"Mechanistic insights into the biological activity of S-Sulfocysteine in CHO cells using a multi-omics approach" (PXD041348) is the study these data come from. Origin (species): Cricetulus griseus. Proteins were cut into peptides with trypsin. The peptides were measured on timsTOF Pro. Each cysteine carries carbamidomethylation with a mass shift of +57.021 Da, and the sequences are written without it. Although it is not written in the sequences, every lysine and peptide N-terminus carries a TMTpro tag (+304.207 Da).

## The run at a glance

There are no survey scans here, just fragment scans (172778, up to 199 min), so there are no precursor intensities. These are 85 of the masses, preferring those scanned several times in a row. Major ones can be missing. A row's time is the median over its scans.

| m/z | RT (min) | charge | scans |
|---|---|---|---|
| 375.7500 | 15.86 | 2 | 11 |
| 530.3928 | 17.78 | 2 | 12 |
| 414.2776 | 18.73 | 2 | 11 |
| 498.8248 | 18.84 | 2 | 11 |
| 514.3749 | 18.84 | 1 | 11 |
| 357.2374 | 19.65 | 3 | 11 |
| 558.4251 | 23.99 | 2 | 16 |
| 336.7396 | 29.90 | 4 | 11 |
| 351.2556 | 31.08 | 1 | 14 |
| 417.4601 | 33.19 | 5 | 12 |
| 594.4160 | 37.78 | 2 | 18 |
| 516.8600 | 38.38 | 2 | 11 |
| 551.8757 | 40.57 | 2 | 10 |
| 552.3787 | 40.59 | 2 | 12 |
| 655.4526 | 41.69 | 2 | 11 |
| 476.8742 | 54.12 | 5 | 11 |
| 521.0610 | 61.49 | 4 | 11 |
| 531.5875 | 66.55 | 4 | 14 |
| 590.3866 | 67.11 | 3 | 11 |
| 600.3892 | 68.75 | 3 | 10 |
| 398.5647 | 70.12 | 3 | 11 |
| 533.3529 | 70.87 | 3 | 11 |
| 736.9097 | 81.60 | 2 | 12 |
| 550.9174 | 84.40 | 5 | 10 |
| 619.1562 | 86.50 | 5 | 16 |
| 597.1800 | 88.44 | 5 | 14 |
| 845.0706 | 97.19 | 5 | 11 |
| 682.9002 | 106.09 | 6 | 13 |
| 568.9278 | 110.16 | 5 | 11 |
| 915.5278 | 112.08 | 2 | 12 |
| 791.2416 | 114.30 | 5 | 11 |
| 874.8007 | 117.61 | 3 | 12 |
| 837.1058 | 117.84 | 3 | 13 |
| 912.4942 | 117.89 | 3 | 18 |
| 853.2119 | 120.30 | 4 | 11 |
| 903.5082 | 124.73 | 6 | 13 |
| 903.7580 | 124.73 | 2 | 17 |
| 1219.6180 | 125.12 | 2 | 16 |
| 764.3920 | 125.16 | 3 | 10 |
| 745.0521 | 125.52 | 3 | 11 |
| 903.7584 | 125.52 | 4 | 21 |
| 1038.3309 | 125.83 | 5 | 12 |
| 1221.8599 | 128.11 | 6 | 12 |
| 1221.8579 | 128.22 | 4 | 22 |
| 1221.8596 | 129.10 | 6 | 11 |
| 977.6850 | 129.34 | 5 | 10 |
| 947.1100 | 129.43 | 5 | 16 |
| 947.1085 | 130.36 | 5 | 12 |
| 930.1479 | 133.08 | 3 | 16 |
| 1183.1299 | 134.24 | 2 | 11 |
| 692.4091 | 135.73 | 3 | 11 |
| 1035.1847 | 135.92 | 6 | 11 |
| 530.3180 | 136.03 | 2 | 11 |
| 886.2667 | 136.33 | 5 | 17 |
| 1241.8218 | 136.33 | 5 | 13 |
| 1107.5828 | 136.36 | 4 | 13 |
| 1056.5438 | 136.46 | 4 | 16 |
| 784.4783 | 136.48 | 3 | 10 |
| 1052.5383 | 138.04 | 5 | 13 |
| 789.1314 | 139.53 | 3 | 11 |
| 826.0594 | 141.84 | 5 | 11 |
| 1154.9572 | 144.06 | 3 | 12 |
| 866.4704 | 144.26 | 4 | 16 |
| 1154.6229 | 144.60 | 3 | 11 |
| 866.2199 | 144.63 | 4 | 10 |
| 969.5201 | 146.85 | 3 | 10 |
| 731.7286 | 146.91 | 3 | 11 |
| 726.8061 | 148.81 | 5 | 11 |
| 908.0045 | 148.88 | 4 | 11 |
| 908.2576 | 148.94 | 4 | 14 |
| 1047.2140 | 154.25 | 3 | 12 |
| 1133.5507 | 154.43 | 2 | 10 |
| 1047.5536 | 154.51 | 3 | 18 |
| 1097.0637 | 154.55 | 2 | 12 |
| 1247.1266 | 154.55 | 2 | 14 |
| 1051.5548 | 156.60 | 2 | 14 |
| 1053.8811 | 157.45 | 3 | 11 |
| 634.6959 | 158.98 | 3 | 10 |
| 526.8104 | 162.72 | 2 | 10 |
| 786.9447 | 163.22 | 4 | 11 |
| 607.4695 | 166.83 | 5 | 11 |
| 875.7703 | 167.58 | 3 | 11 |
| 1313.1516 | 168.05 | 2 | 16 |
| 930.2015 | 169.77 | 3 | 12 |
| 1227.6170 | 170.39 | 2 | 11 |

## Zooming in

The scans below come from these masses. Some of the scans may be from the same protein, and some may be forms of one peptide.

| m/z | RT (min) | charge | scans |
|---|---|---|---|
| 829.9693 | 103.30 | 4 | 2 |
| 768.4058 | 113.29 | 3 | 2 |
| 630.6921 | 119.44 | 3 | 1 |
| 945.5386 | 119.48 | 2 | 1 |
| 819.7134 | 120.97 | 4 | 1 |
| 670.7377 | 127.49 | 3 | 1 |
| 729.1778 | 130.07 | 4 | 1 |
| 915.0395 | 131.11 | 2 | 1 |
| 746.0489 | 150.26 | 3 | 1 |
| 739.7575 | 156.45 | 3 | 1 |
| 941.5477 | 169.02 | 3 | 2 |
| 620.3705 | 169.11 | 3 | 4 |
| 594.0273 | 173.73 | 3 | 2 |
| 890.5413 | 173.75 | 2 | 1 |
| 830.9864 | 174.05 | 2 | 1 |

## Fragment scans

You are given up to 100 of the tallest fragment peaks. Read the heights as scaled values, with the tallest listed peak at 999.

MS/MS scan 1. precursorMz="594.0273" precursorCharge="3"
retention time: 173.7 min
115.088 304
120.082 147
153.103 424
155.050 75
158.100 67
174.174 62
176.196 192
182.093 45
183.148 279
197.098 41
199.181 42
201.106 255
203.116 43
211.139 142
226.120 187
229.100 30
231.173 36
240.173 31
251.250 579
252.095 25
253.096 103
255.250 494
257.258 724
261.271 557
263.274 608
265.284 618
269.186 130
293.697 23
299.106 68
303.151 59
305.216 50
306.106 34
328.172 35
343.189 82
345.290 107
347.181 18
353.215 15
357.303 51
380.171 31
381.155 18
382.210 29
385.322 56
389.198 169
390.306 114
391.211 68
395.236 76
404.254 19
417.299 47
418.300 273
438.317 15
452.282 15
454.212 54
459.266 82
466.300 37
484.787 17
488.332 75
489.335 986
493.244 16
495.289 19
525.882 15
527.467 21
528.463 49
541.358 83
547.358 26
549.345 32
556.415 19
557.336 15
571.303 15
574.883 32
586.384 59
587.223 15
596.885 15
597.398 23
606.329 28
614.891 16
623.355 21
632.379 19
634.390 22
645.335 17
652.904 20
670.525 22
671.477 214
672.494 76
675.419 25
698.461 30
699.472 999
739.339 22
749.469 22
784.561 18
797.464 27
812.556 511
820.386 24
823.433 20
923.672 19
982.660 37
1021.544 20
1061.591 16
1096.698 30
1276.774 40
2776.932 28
Annotated peaks:
m/z 231.173: y2 +VL
m/z 459.266: y4 +PM
m/z 418.300: b1 +L
m/z 489.335: b2 +A
m/z 586.384: b3 +P
m/z 699.472: b4 +L
m/z 812.556: b5 +L
m/z 982.660: b7 +LG
m/z 1096.698: b8 +N
m/z 390.306: a1
m/z 671.477: a4
m/z 784.561: a5
m/z 382.210: LGNP internal
m/z 454.212: PQPM internal
m/z 305.216: tag ion
Candidate: LAPLLLGNPQPMVL 0.99
Protein: Anaphase-promoting complex subunit 1 (Anapc1, A0A8C2N0R8)

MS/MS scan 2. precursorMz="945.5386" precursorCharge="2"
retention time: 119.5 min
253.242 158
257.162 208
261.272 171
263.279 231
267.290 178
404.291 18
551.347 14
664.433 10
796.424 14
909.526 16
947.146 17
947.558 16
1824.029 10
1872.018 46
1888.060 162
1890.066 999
Annotated peaks:
m/z 796.424: y4
m/z 909.526: y5 +L
m/z 551.347: b2 +VF
m/z 664.433: b3 +I
m/z 1890.066: p
Candidate: VFITTDLCGQK 0.90
Protein: Anaphase-promoting complex subunit 1 (Anapc1, A0A8C2N0R8)

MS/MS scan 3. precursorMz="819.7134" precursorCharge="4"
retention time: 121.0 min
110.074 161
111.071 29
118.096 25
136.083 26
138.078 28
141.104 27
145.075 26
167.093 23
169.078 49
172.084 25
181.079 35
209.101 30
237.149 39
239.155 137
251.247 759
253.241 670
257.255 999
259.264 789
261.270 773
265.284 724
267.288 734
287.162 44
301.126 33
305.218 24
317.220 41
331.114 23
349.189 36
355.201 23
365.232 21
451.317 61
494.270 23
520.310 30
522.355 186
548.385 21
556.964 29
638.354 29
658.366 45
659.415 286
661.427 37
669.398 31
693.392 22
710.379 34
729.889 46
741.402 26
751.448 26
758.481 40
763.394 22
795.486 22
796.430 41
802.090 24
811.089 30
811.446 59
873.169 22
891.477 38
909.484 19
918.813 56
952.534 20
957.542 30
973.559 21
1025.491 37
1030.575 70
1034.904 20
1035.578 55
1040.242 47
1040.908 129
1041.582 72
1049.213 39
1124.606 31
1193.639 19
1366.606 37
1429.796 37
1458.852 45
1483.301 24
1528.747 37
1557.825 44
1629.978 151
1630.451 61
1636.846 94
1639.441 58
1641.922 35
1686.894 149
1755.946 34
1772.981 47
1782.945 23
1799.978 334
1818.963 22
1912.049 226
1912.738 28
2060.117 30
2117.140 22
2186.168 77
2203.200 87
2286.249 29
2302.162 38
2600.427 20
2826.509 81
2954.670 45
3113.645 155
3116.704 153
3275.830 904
Annotated peaks:
m/z 451.317: y1 +K
m/z 522.355: y2 +A
m/z 659.415: y3 +H
m/z 758.481: y4 +V
m/z 973.559: y6 +TN
m/z 795.486: y12++
m/z 796.430: b4
m/z 1025.491: b6 +ND
m/z 1686.894: b9 +KTQ
m/z 1799.978: b10 +L
m/z 2060.117: b12 +IF
m/z 1030.575: b12++
m/z 2117.140: b13 +G
m/z 918.813: b19+++
m/z 1458.852: y11-H2O
m/z 1782.945: b10-NH3
m/z 891.477: b10-H2O++
m/z 2186.168: b14-H2O
m/z 2286.249: b15-NH3
m/z 1193.639: b16-H2O++
m/z 2600.427: b18-NH3
m/z 3275.830: p
m/z 110.074: imm(H)
Candidate: FQESNDKTQLIFGSVTNVHAK 0.99
Protein: Anaphase-promoting complex subunit 1 (Anapc1, A0A8C2N0R8)

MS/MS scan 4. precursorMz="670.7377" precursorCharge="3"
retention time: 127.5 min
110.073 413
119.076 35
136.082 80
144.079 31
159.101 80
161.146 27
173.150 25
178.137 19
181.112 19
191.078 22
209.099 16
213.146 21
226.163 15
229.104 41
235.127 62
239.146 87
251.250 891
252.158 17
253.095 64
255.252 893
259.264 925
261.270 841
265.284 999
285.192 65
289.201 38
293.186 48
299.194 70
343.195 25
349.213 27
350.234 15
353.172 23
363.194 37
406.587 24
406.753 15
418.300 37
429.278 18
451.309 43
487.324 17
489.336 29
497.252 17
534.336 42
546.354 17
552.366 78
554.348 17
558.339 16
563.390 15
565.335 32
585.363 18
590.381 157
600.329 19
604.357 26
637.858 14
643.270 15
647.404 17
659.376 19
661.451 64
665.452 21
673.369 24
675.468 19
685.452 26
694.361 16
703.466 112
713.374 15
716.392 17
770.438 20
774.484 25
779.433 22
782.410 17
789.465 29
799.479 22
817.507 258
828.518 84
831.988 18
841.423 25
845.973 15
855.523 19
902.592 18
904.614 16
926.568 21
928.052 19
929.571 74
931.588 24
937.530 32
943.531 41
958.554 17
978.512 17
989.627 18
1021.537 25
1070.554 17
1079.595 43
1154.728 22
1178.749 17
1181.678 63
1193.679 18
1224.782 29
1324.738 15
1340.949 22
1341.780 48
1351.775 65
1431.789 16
Annotated peaks:
m/z 226.163: y1++ +K
m/z 552.366: y2 +T
m/z 665.452: y3 +L
m/z 828.518: y4 +Y
m/z 943.531: y5 +D
m/z 1193.679: y7 +IH
m/z 418.300: b1 +L
m/z 489.336: b2 +A
m/z 590.381: b3 +T
m/z 703.466: b4 +L
m/z 817.507: b5 +N
m/z 534.336: b7++ +IH
m/z 673.369: b9++ +DY
m/z 685.452: b4-H2O
m/z 675.468: a4
m/z 110.073: imm(H)
Candidate: LATLNIHDYLTK 0.99
Protein: Anaphase-promoting complex subunit 1 (Anapc1, A0A8C2N0R8)

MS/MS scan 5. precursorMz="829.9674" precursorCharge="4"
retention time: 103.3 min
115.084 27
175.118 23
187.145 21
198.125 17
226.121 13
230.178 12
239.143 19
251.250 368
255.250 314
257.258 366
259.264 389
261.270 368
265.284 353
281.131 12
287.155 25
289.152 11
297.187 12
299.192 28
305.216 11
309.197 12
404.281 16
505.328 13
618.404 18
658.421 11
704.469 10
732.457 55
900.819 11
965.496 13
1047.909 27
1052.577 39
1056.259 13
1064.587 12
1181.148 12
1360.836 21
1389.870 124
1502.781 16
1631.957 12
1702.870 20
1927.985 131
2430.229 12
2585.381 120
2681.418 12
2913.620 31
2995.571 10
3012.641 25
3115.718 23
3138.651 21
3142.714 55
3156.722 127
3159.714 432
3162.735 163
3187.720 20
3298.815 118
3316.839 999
Annotated peaks:
m/z 175.118: y1 +R
m/z 1502.781: y9
m/z 1702.870: y11 +AE
m/z 1927.985: y13 +PQ
m/z 2585.381: y16 +PQK
m/z 404.281: b1 +V
m/z 505.328: b2 +T
m/z 618.404: b3 +L
m/z 732.457: b4 +N
m/z 1389.870: b7 +PQK
m/z 3142.714: b19
m/z 2681.418: y17-H2O
m/z 3316.839: p
Candidate: VTLNPQKPQAEQEENKFTFR 0.90
Protein: Anaphase-promoting complex subunit 1 (Anapc1, A0A8C2N0R8)

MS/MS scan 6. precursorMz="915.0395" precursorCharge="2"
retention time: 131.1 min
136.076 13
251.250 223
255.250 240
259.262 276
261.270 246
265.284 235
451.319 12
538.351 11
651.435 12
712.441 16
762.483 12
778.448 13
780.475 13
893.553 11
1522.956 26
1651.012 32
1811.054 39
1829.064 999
Annotated peaks:
m/z 451.319: y1 +K
m/z 538.351: y2 +S
m/z 651.435: y3 +I
m/z 780.475: y4 +E
m/z 893.553: y5 +L
m/z 778.448: b4
m/z 1829.064: p
Candidate: SLCLSALEISK 0.90
Protein: Anaphase-promoting complex subunit 1 (Anapc1, A0A8C2N0R8)

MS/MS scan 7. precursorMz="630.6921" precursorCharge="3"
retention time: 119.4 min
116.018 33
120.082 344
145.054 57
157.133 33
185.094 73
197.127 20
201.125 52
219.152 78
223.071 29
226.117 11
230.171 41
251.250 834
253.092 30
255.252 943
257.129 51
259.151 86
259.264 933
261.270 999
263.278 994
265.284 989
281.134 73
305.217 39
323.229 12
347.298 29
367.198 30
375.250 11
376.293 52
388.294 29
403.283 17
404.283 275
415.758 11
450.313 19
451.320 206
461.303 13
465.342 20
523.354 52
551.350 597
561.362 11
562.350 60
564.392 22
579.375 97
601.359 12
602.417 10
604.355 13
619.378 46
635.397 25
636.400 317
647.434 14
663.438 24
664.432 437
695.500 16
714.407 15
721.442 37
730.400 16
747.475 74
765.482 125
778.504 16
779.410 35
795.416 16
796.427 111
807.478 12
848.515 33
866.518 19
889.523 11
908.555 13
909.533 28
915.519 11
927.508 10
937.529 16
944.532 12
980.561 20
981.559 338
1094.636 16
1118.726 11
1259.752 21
Same neutral mass as scan 2, at another charge and at about the same time. Shared peaks include that scan's b2, b3 and y4.
Annotated peaks:
m/z 451.320: y1 +K
m/z 579.375: y2 +Q
m/z 636.400: y3 +G
m/z 796.427: y4 +C
m/z 404.283: b1 +V
m/z 551.350: b2 +F
m/z 664.432: b3 +I
m/z 765.482: b4 +T
m/z 866.518: b5 +T
m/z 981.559: b6 +D
m/z 1094.636: b7 +L
m/z 562.350: y2-NH3
m/z 619.378: y3-NH3
m/z 779.410: y4-NH3
m/z 747.475: b4-H2O
m/z 848.515: b5-H2O
m/z 376.293: a1
m/z 523.354: a2
m/z 120.082: imm(F)
Candidate: VFITTDLCGQK 0.99
Protein: Anaphase-promoting complex subunit 1 (Anapc1, A0A8C2N0R8)

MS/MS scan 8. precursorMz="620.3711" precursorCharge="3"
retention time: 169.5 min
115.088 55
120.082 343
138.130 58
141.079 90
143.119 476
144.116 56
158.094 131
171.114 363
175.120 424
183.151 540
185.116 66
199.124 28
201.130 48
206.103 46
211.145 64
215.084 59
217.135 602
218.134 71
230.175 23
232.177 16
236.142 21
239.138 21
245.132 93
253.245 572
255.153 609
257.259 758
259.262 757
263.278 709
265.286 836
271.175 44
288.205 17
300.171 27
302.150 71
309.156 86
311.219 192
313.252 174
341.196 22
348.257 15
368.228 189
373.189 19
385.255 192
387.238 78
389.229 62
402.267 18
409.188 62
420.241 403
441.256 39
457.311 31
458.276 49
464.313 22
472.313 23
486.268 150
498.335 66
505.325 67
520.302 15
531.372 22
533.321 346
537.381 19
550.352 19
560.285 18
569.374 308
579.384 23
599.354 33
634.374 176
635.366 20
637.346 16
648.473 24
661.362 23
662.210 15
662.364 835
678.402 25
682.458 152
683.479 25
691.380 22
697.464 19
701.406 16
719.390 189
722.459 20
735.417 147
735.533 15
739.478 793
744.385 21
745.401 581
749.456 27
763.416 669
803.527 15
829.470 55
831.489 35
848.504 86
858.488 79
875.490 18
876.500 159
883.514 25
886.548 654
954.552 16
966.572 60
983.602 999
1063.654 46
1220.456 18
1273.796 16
Annotated peaks:
m/z 175.120: y1 +R
m/z 288.205: y2 +I
m/z 385.255: y3 +P
m/z 498.335: y4 +L
m/z 569.374: y5 +A
m/z 682.458: y6 +I
m/z 739.478: y7 +G
m/z 886.548: y8 +F
m/z 983.602: y9 +P
m/z 420.241: b1 +D
m/z 533.321: b2 +L
m/z 662.364: b3 +E
m/z 763.416: b4 +T
m/z 876.500: b5 +L
m/z 158.094: y1-NH3
m/z 271.175: y2-NH3
m/z 368.228: y3-NH3
m/z 722.459: y7-NH3
m/z 966.572: y9-NH3
m/z 745.401: b4-H2O
m/z 858.488: b5-H2O
m/z 505.325: a2
m/z 634.374: a3
m/z 735.417: a4
m/z 848.504: a5
m/z 143.119: GI-CO internal
m/z 171.114: GI internal
m/z 211.145: LP internal
m/z 302.150: PFG internal
m/z 486.268: PFGIA internal
m/z 599.354: PFGIAL internal
m/z 120.082: imm(F)
Candidate: DLETLPFGIALPIR 0.99
Protein: Anaphase-promoting complex subunit 1 (Anapc1, A0A8C2N0R8)

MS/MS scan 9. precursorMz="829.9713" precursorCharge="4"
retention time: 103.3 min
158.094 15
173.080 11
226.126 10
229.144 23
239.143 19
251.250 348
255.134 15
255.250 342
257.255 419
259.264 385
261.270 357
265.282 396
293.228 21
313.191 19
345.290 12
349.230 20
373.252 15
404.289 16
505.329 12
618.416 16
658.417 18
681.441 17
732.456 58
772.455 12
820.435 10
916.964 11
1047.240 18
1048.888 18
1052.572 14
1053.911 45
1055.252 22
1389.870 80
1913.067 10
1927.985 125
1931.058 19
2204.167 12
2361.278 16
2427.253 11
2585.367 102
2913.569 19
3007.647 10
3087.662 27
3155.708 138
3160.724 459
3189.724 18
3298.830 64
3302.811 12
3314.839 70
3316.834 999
The same precursor as scan 5 and at about the same time. Shared peaks include that scan's b2, b3, b4, b7, y13 and y16.
Annotated peaks:
m/z 1927.985: y13
m/z 2585.367: y16 +PQK
m/z 2913.569: y19 +TLN
m/z 505.329: b2 +VT
m/z 618.416: b3 +L
m/z 732.456: b4 +N
m/z 1389.870: b7 +PQK
m/z 158.094: y1-NH3
m/z 3316.834: p
Candidate: VTLNPQKPQAEQEENKFTFR 0.90
Protein: Anaphase-promoting complex subunit 1 (Anapc1, A0A8C2N0R8)

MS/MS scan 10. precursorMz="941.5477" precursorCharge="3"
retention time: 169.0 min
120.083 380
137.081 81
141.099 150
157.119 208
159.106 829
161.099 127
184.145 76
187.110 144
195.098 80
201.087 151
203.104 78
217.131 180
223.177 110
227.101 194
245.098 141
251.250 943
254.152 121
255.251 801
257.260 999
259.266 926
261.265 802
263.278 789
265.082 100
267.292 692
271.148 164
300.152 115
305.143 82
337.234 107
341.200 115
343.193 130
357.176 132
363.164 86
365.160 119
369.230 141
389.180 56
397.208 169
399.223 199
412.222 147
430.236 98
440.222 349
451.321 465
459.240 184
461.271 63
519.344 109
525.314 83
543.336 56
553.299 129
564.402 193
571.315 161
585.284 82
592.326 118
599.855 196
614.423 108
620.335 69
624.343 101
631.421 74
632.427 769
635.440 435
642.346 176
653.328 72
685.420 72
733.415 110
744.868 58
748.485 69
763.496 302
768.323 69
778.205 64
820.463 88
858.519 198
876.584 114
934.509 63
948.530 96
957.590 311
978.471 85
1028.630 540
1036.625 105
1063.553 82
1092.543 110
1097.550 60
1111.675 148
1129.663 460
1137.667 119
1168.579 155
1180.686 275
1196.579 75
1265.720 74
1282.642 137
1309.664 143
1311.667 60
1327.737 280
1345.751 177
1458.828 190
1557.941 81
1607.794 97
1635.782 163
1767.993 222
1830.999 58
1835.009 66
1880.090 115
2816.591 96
Annotated peaks:
m/z 451.321: y1 +K
m/z 564.402: y2 +I
m/z 635.440: y3 +A
m/z 763.496: y4 +Q
m/z 876.584: y5 +L
m/z 1036.625: y6 +C
m/z 1137.667: y7 +T
m/z 1265.720: y8 +Q
m/z 519.344: b2 +IT
m/z 632.427: b3 +I
m/z 858.519: b5 +PE
m/z 957.590: b6 +V
m/z 1028.630: b7 +A
m/z 1129.663: b8 +T
m/z 1345.751: b10 +SE
m/z 1458.828: b11 +L
m/z 614.423: b3-H2O
m/z 1111.675: b8-H2O
m/z 1327.737: b10-H2O
m/z 300.152: EVA internal
m/z 397.208: PEVA internal
m/z 585.284: PEVATS internal
Candidate: ITIPEVATSELVQTCLQAIK 0.99
Protein: Anaphase-promoting complex subunit 1 (Anapc1, A0A8C2N0R8)

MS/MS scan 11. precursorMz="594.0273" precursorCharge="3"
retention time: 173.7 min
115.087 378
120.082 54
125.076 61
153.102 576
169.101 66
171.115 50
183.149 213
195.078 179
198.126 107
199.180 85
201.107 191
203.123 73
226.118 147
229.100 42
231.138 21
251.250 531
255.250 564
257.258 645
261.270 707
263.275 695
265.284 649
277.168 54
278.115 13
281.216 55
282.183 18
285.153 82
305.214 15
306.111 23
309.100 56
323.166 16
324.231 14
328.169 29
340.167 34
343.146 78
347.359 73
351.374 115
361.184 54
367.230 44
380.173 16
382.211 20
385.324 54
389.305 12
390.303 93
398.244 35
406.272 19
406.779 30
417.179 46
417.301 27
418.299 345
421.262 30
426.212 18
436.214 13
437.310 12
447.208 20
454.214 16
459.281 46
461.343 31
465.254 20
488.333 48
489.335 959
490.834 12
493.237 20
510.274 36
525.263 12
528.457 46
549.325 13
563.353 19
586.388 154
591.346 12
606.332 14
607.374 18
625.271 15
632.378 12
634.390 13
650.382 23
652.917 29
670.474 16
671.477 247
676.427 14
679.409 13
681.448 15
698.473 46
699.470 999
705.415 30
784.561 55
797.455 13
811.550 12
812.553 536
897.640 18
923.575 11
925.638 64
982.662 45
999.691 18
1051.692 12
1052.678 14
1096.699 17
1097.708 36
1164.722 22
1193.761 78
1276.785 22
Same precursor as scan 1 and at about the same time. The peaks in common include that scan's b1, b2, b3, b4, b5, b7 and b8.
Annotated peaks:
m/z 418.299: b1 +L
m/z 489.335: b2 +A
m/z 586.388: b3 +P
m/z 699.470: b4 +L
m/z 812.553: b5 +L
m/z 925.638: b6 +L
m/z 982.662: b7 +G
m/z 1096.699: b8 +N
m/z 1193.761: b9 +P
m/z 390.303: a1
m/z 461.343: a2
m/z 671.477: a4
m/z 784.561: a5
m/z 897.640: a6
m/z 282.183: APL internal
m/z 285.153: LGN internal
m/z 328.169: PMV internal
m/z 382.211: LGNP internal
m/z 437.310: PLLL internal
m/z 454.214: PQPM internal
m/z 305.214: tag ion
Candidate: LAPLLLGNPQPMVL 0.99
Protein: Anaphase-promoting complex subunit 1 (Anapc1, A0A8C2N0R8)

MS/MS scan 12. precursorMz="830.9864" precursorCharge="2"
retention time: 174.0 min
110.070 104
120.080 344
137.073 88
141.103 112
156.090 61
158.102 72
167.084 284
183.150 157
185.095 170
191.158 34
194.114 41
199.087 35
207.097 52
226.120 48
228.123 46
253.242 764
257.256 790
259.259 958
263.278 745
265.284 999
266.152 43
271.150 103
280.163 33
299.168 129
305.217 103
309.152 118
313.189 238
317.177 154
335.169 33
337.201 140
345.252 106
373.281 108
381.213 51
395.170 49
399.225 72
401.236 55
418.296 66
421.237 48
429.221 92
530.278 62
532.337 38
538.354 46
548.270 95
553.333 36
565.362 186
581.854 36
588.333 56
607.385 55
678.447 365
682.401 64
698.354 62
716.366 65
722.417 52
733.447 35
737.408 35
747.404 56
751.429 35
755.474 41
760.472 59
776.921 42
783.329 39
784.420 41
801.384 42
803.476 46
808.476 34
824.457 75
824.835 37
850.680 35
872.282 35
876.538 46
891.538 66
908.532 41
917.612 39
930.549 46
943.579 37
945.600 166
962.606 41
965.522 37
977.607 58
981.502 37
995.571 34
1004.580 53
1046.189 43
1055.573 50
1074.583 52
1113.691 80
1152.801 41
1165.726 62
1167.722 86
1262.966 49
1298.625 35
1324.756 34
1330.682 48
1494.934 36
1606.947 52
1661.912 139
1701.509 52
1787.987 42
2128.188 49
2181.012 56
Annotated peaks:
m/z 548.270: y5
m/z 716.366: y7 +PA
m/z 418.296: b1 +I
m/z 565.362: b2 +F
m/z 678.447: b3 +I
m/z 945.600: b6 +PGL
m/z 1113.691: b8 +PA
m/z 698.354: y7-H2O
m/z 917.612: a6
m/z 120.080: imm(F)
Candidate: IFIPGLPAPSLTM 0.50 / none of these 0.50
Protein: Anaphase-promoting complex subunit 1 (Anapc1, A0A8C2N0R8), if the peptide is right

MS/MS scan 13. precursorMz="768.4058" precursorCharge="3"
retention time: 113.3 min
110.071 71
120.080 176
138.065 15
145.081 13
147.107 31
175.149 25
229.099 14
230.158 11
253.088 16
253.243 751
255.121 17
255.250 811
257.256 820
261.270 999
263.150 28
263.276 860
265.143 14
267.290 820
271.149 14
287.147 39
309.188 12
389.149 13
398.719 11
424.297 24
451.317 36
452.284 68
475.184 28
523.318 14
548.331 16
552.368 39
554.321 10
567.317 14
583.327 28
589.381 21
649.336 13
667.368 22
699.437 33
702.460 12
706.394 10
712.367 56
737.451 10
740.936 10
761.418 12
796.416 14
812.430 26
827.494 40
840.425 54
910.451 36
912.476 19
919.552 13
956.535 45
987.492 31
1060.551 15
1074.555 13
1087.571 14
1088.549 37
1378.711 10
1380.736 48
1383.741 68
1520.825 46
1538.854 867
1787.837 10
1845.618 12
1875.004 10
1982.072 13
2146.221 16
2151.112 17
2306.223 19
Annotated peaks:
m/z 451.317: y1 +K
m/z 452.284: b1 +F
m/z 523.318: b2 +A
m/z 667.368: b4 +GS
m/z 796.416: b5 +E
m/z 910.451: b6 +N
m/z 110.071: imm(H)
m/z 120.080: imm(F)
Candidate: FAGSENLSAFNCLHK 0.90
Protein: Anaphase-promoting complex subunit 1 (Anapc1, A0A8C2N0R8)

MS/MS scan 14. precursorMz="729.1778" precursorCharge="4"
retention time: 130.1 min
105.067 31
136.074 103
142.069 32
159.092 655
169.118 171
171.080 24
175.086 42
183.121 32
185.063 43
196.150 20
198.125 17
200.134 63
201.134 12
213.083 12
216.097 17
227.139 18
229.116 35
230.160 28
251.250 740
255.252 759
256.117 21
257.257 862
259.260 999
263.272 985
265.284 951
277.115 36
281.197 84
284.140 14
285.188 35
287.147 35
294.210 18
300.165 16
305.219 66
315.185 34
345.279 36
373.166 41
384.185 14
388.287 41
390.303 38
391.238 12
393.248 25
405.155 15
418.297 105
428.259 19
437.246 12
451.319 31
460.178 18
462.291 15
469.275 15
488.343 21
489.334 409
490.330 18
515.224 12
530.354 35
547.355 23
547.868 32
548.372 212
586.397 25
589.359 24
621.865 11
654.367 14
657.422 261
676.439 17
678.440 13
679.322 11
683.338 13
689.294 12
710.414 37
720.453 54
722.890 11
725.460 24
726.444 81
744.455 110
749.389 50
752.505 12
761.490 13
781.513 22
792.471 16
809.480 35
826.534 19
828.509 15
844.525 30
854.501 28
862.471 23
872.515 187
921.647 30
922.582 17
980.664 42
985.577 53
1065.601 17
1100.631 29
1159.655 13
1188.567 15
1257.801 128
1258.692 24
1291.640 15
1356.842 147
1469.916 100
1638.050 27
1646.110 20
Annotated peaks:
m/z 451.319: y1 +K
m/z 548.372: y2 +P
m/z 980.664: y3 +K
m/z 547.868: y4++ +N
m/z 1356.842: y6 +VY
m/z 1469.916: y7 +I
m/z 828.509: y8++ +W
m/z 418.297: b1 +I
m/z 489.334: b2 +A
m/z 657.422: b4 +PA
m/z 744.455: b5 +S
m/z 872.515: b6 +Q
m/z 1100.631: b8 +ID
m/z 1258.692: b10 +SA
m/z 726.444: b5-H2O
m/z 854.501: b6-H2O
m/z 390.303: a1
m/z 384.185: PASQ internal
m/z 460.178: DSAW internal
m/z 710.414: YNK internal
m/z 809.480: VYNK internal
m/z 136.074: imm(Y)
m/z 159.092: imm(W)
Candidate: IAPASQIDSAWIVYNKPK 0.99
Protein: Anaphase-promoting complex subunit 1 (Anapc1, A0A8C2N0R8)

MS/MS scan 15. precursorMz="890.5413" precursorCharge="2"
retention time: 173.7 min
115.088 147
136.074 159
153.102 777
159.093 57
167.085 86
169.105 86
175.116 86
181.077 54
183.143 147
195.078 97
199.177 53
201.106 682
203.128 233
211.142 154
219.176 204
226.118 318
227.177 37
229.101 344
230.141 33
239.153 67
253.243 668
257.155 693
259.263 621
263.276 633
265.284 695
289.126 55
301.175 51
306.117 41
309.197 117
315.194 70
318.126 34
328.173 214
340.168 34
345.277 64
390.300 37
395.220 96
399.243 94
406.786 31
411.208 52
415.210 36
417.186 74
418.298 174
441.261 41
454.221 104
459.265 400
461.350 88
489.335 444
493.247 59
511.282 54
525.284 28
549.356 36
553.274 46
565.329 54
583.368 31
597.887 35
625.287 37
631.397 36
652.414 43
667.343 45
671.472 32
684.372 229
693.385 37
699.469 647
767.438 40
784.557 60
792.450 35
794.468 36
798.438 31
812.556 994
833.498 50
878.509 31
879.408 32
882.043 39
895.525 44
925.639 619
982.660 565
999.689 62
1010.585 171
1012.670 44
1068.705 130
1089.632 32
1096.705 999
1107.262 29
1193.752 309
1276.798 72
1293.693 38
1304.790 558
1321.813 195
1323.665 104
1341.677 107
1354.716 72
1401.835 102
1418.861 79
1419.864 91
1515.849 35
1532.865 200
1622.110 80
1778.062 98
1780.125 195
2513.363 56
The same neutral mass as scan 1, in a different charge state and at about the same time. Shared peaks include that scan's b1, b2, b4, b5, b7, b8 and y4.
Annotated peaks:
m/z 459.265: y4
m/z 684.372: y6 +PQ
m/z 418.298: b1 +L
m/z 489.335: b2 +A
m/z 699.469: b4 +PL
m/z 812.556: b5 +L
m/z 925.639: b6 +L
m/z 982.660: b7 +G
m/z 1096.705: b8 +N
m/z 1193.752: b9 +P
m/z 1321.813: b10 +Q
m/z 1418.861: b11 +P
m/z 667.343: y6-NH3
m/z 1304.790: b10-NH3
m/z 1401.835: b11-NH3
m/z 1532.865: b12-NH3
m/z 390.300: a1
m/z 671.472: a4
m/z 784.557: a5
m/z 1068.705: a8
m/z 1419.864: b11 isotope
Candidate: LAPLLLGNPQPMVL 0.99
Protein: Anaphase-promoting complex subunit 1 (Anapc1, A0A8C2N0R8)

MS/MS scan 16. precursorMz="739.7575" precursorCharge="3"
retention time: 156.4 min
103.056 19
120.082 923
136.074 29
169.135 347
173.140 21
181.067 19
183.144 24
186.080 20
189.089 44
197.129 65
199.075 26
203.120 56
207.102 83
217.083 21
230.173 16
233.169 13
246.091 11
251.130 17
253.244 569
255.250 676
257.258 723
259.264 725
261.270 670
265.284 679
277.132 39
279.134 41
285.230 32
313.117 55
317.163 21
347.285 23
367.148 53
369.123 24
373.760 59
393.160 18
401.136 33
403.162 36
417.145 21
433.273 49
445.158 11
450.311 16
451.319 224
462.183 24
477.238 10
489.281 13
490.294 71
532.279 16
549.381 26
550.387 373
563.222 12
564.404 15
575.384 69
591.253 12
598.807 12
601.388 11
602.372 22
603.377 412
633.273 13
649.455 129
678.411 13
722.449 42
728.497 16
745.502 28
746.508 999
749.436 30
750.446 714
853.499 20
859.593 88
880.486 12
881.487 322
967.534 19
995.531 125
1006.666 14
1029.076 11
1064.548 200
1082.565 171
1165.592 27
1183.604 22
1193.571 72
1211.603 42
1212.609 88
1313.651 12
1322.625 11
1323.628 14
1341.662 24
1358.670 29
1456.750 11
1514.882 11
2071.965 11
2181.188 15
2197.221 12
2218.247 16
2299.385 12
Annotated peaks:
m/z 451.319: y1 +K
m/z 550.387: y2 +V
m/z 649.455: y3 +V
m/z 746.508: y4 +P
m/z 373.760: y4++
m/z 859.593: y5 +L
m/z 1006.666: y6 +F
m/z 433.273: b1 +Q
m/z 490.294: b2 +G
m/z 603.377: b3 +L
m/z 750.446: b4 +F
m/z 881.487: b5 +M
m/z 995.531: b6 +N
m/z 1082.565: b7 +S
m/z 1211.603: b8 +E
m/z 1358.670: b9 +F
m/z 728.497: y4-H2O
m/z 1064.548: b7-H2O
m/z 575.384: a3
m/z 722.449: a4
m/z 967.534: a6
m/z 1183.604: a8
m/z 169.135: PV-CO internal
m/z 197.129: PV internal
m/z 217.083: SE internal
m/z 246.091: MN internal
m/z 393.160: FMN internal
m/z 120.082: imm(F)
Candidate: QGLFMNSEFLPVVK 0.99
Protein: Anaphase-promoting complex subunit 1 (Anapc1, A0A8C2N0R8)

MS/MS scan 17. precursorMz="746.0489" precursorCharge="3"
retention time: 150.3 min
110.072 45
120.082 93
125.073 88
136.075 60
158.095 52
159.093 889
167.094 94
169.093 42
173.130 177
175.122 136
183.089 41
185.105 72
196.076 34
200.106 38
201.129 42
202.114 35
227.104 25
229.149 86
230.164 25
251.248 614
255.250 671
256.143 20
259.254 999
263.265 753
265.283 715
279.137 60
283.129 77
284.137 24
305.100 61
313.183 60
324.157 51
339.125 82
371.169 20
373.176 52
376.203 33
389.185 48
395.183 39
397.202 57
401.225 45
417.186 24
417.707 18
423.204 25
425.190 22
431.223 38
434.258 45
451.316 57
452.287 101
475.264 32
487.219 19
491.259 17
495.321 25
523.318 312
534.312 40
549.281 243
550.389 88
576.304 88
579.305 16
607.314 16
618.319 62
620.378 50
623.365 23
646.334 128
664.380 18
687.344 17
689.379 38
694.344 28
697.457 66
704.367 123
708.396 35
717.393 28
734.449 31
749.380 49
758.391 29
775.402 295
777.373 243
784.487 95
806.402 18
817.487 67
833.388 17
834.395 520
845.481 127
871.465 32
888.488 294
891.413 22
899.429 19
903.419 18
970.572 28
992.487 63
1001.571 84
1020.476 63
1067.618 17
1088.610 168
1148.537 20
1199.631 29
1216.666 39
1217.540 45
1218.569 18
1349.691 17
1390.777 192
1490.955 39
Annotated peaks:
m/z 175.122: y1 +R
m/z 475.264: y4 +VSN
m/z 576.304: y5 +T
m/z 704.367: y6 +Q
m/z 775.402: y7 +A
m/z 888.488: y8 +L
m/z 1001.571: y9 +L
m/z 1088.610: y10 +S
m/z 1216.666: y11 +Q
m/z 434.258: b1 +E
m/z 549.281: b2 +D
m/z 646.334: b3 +P
m/z 777.373: b4 +M
m/z 834.395: b5 +G
m/z 1020.476: b6 +W
m/z 1148.537: b7 +Q
m/z 158.095: y1-NH3
m/z 687.344: y6-NH3
m/z 758.391: y7-NH3
m/z 871.465: y8-NH3
m/z 1199.631: y11-NH3
m/z 1217.540: b8-H2O
m/z 749.380: a4
m/z 806.402: a5
m/z 992.487: a6
m/z 159.093: imm(W)
Candidate: EDPMGWQSLLAQTVSNR 0.99
Protein: Anaphase-promoting complex subunit 1 (Anapc1, A0A8C2N0R8)
Likely co-fragmented peptide: FAPPQPPEPWSFVK [z=3] - y1 451.316, b2 523.318, y2 550.389, y3 697.457, y4 784.487, b5 845.481, y5 970.572, y6 1067.618

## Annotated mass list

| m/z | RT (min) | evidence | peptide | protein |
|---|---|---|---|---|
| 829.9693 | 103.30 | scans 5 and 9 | VTLNPQKPQAEQEENKFTFR | Anapc1 |
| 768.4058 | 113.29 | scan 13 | FAGSENLSAFNCLHK | Anapc1 |
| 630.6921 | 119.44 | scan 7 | VFITTDLCGQK | Anapc1 |
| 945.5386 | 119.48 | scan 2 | VFITTDLCGQK | Anapc1 |
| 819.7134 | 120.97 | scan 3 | FQESNDKTQLIFGSVTNVHAK | Anapc1 |
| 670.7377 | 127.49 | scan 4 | LATLNIHDYLTK | Anapc1 |
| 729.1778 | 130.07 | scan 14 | IAPASQIDSAWIVYNKPK | Anapc1 |
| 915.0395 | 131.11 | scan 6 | SLCLSALEISK | Anapc1 |
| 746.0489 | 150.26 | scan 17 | EDPMGWQSLLAQTVSNR | Anapc1 |
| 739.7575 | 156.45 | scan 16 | QGLFMNSEFLPVVK | Anapc1 |
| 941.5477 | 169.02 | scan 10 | ITIPEVATSELVQTCLQAIK | Anapc1 |
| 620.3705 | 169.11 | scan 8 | DLETLPFGIALPIR | Anapc1 |
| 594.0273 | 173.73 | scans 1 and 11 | LAPLLLGNPQPMVL | Anapc1 |
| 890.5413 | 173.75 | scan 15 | LAPLLLGNPQPMVL | Anapc1 |
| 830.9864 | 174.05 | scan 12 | IFIPGLPAPSLTM (only a guess) | Anapc1, if the peptide is right |

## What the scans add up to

- Scans 1, 2, 3, 4, 5, 6, 7, 8, 9, 10, 11, 13, 14, 15, 16 and 17: 12 peptides of Anaphase-promoting complex subunit 1 (Anapc1, A0A8C2N0R8). These scans cover residues 430-440, 457-477, 607-626, 727-737, 899-918, 943-956, 1147-1164, 1188-1199, 1476-1490, 1710-1726, 1836-1849 and 1931-1944 of its 1944 residues. Scan 12 may belong here too.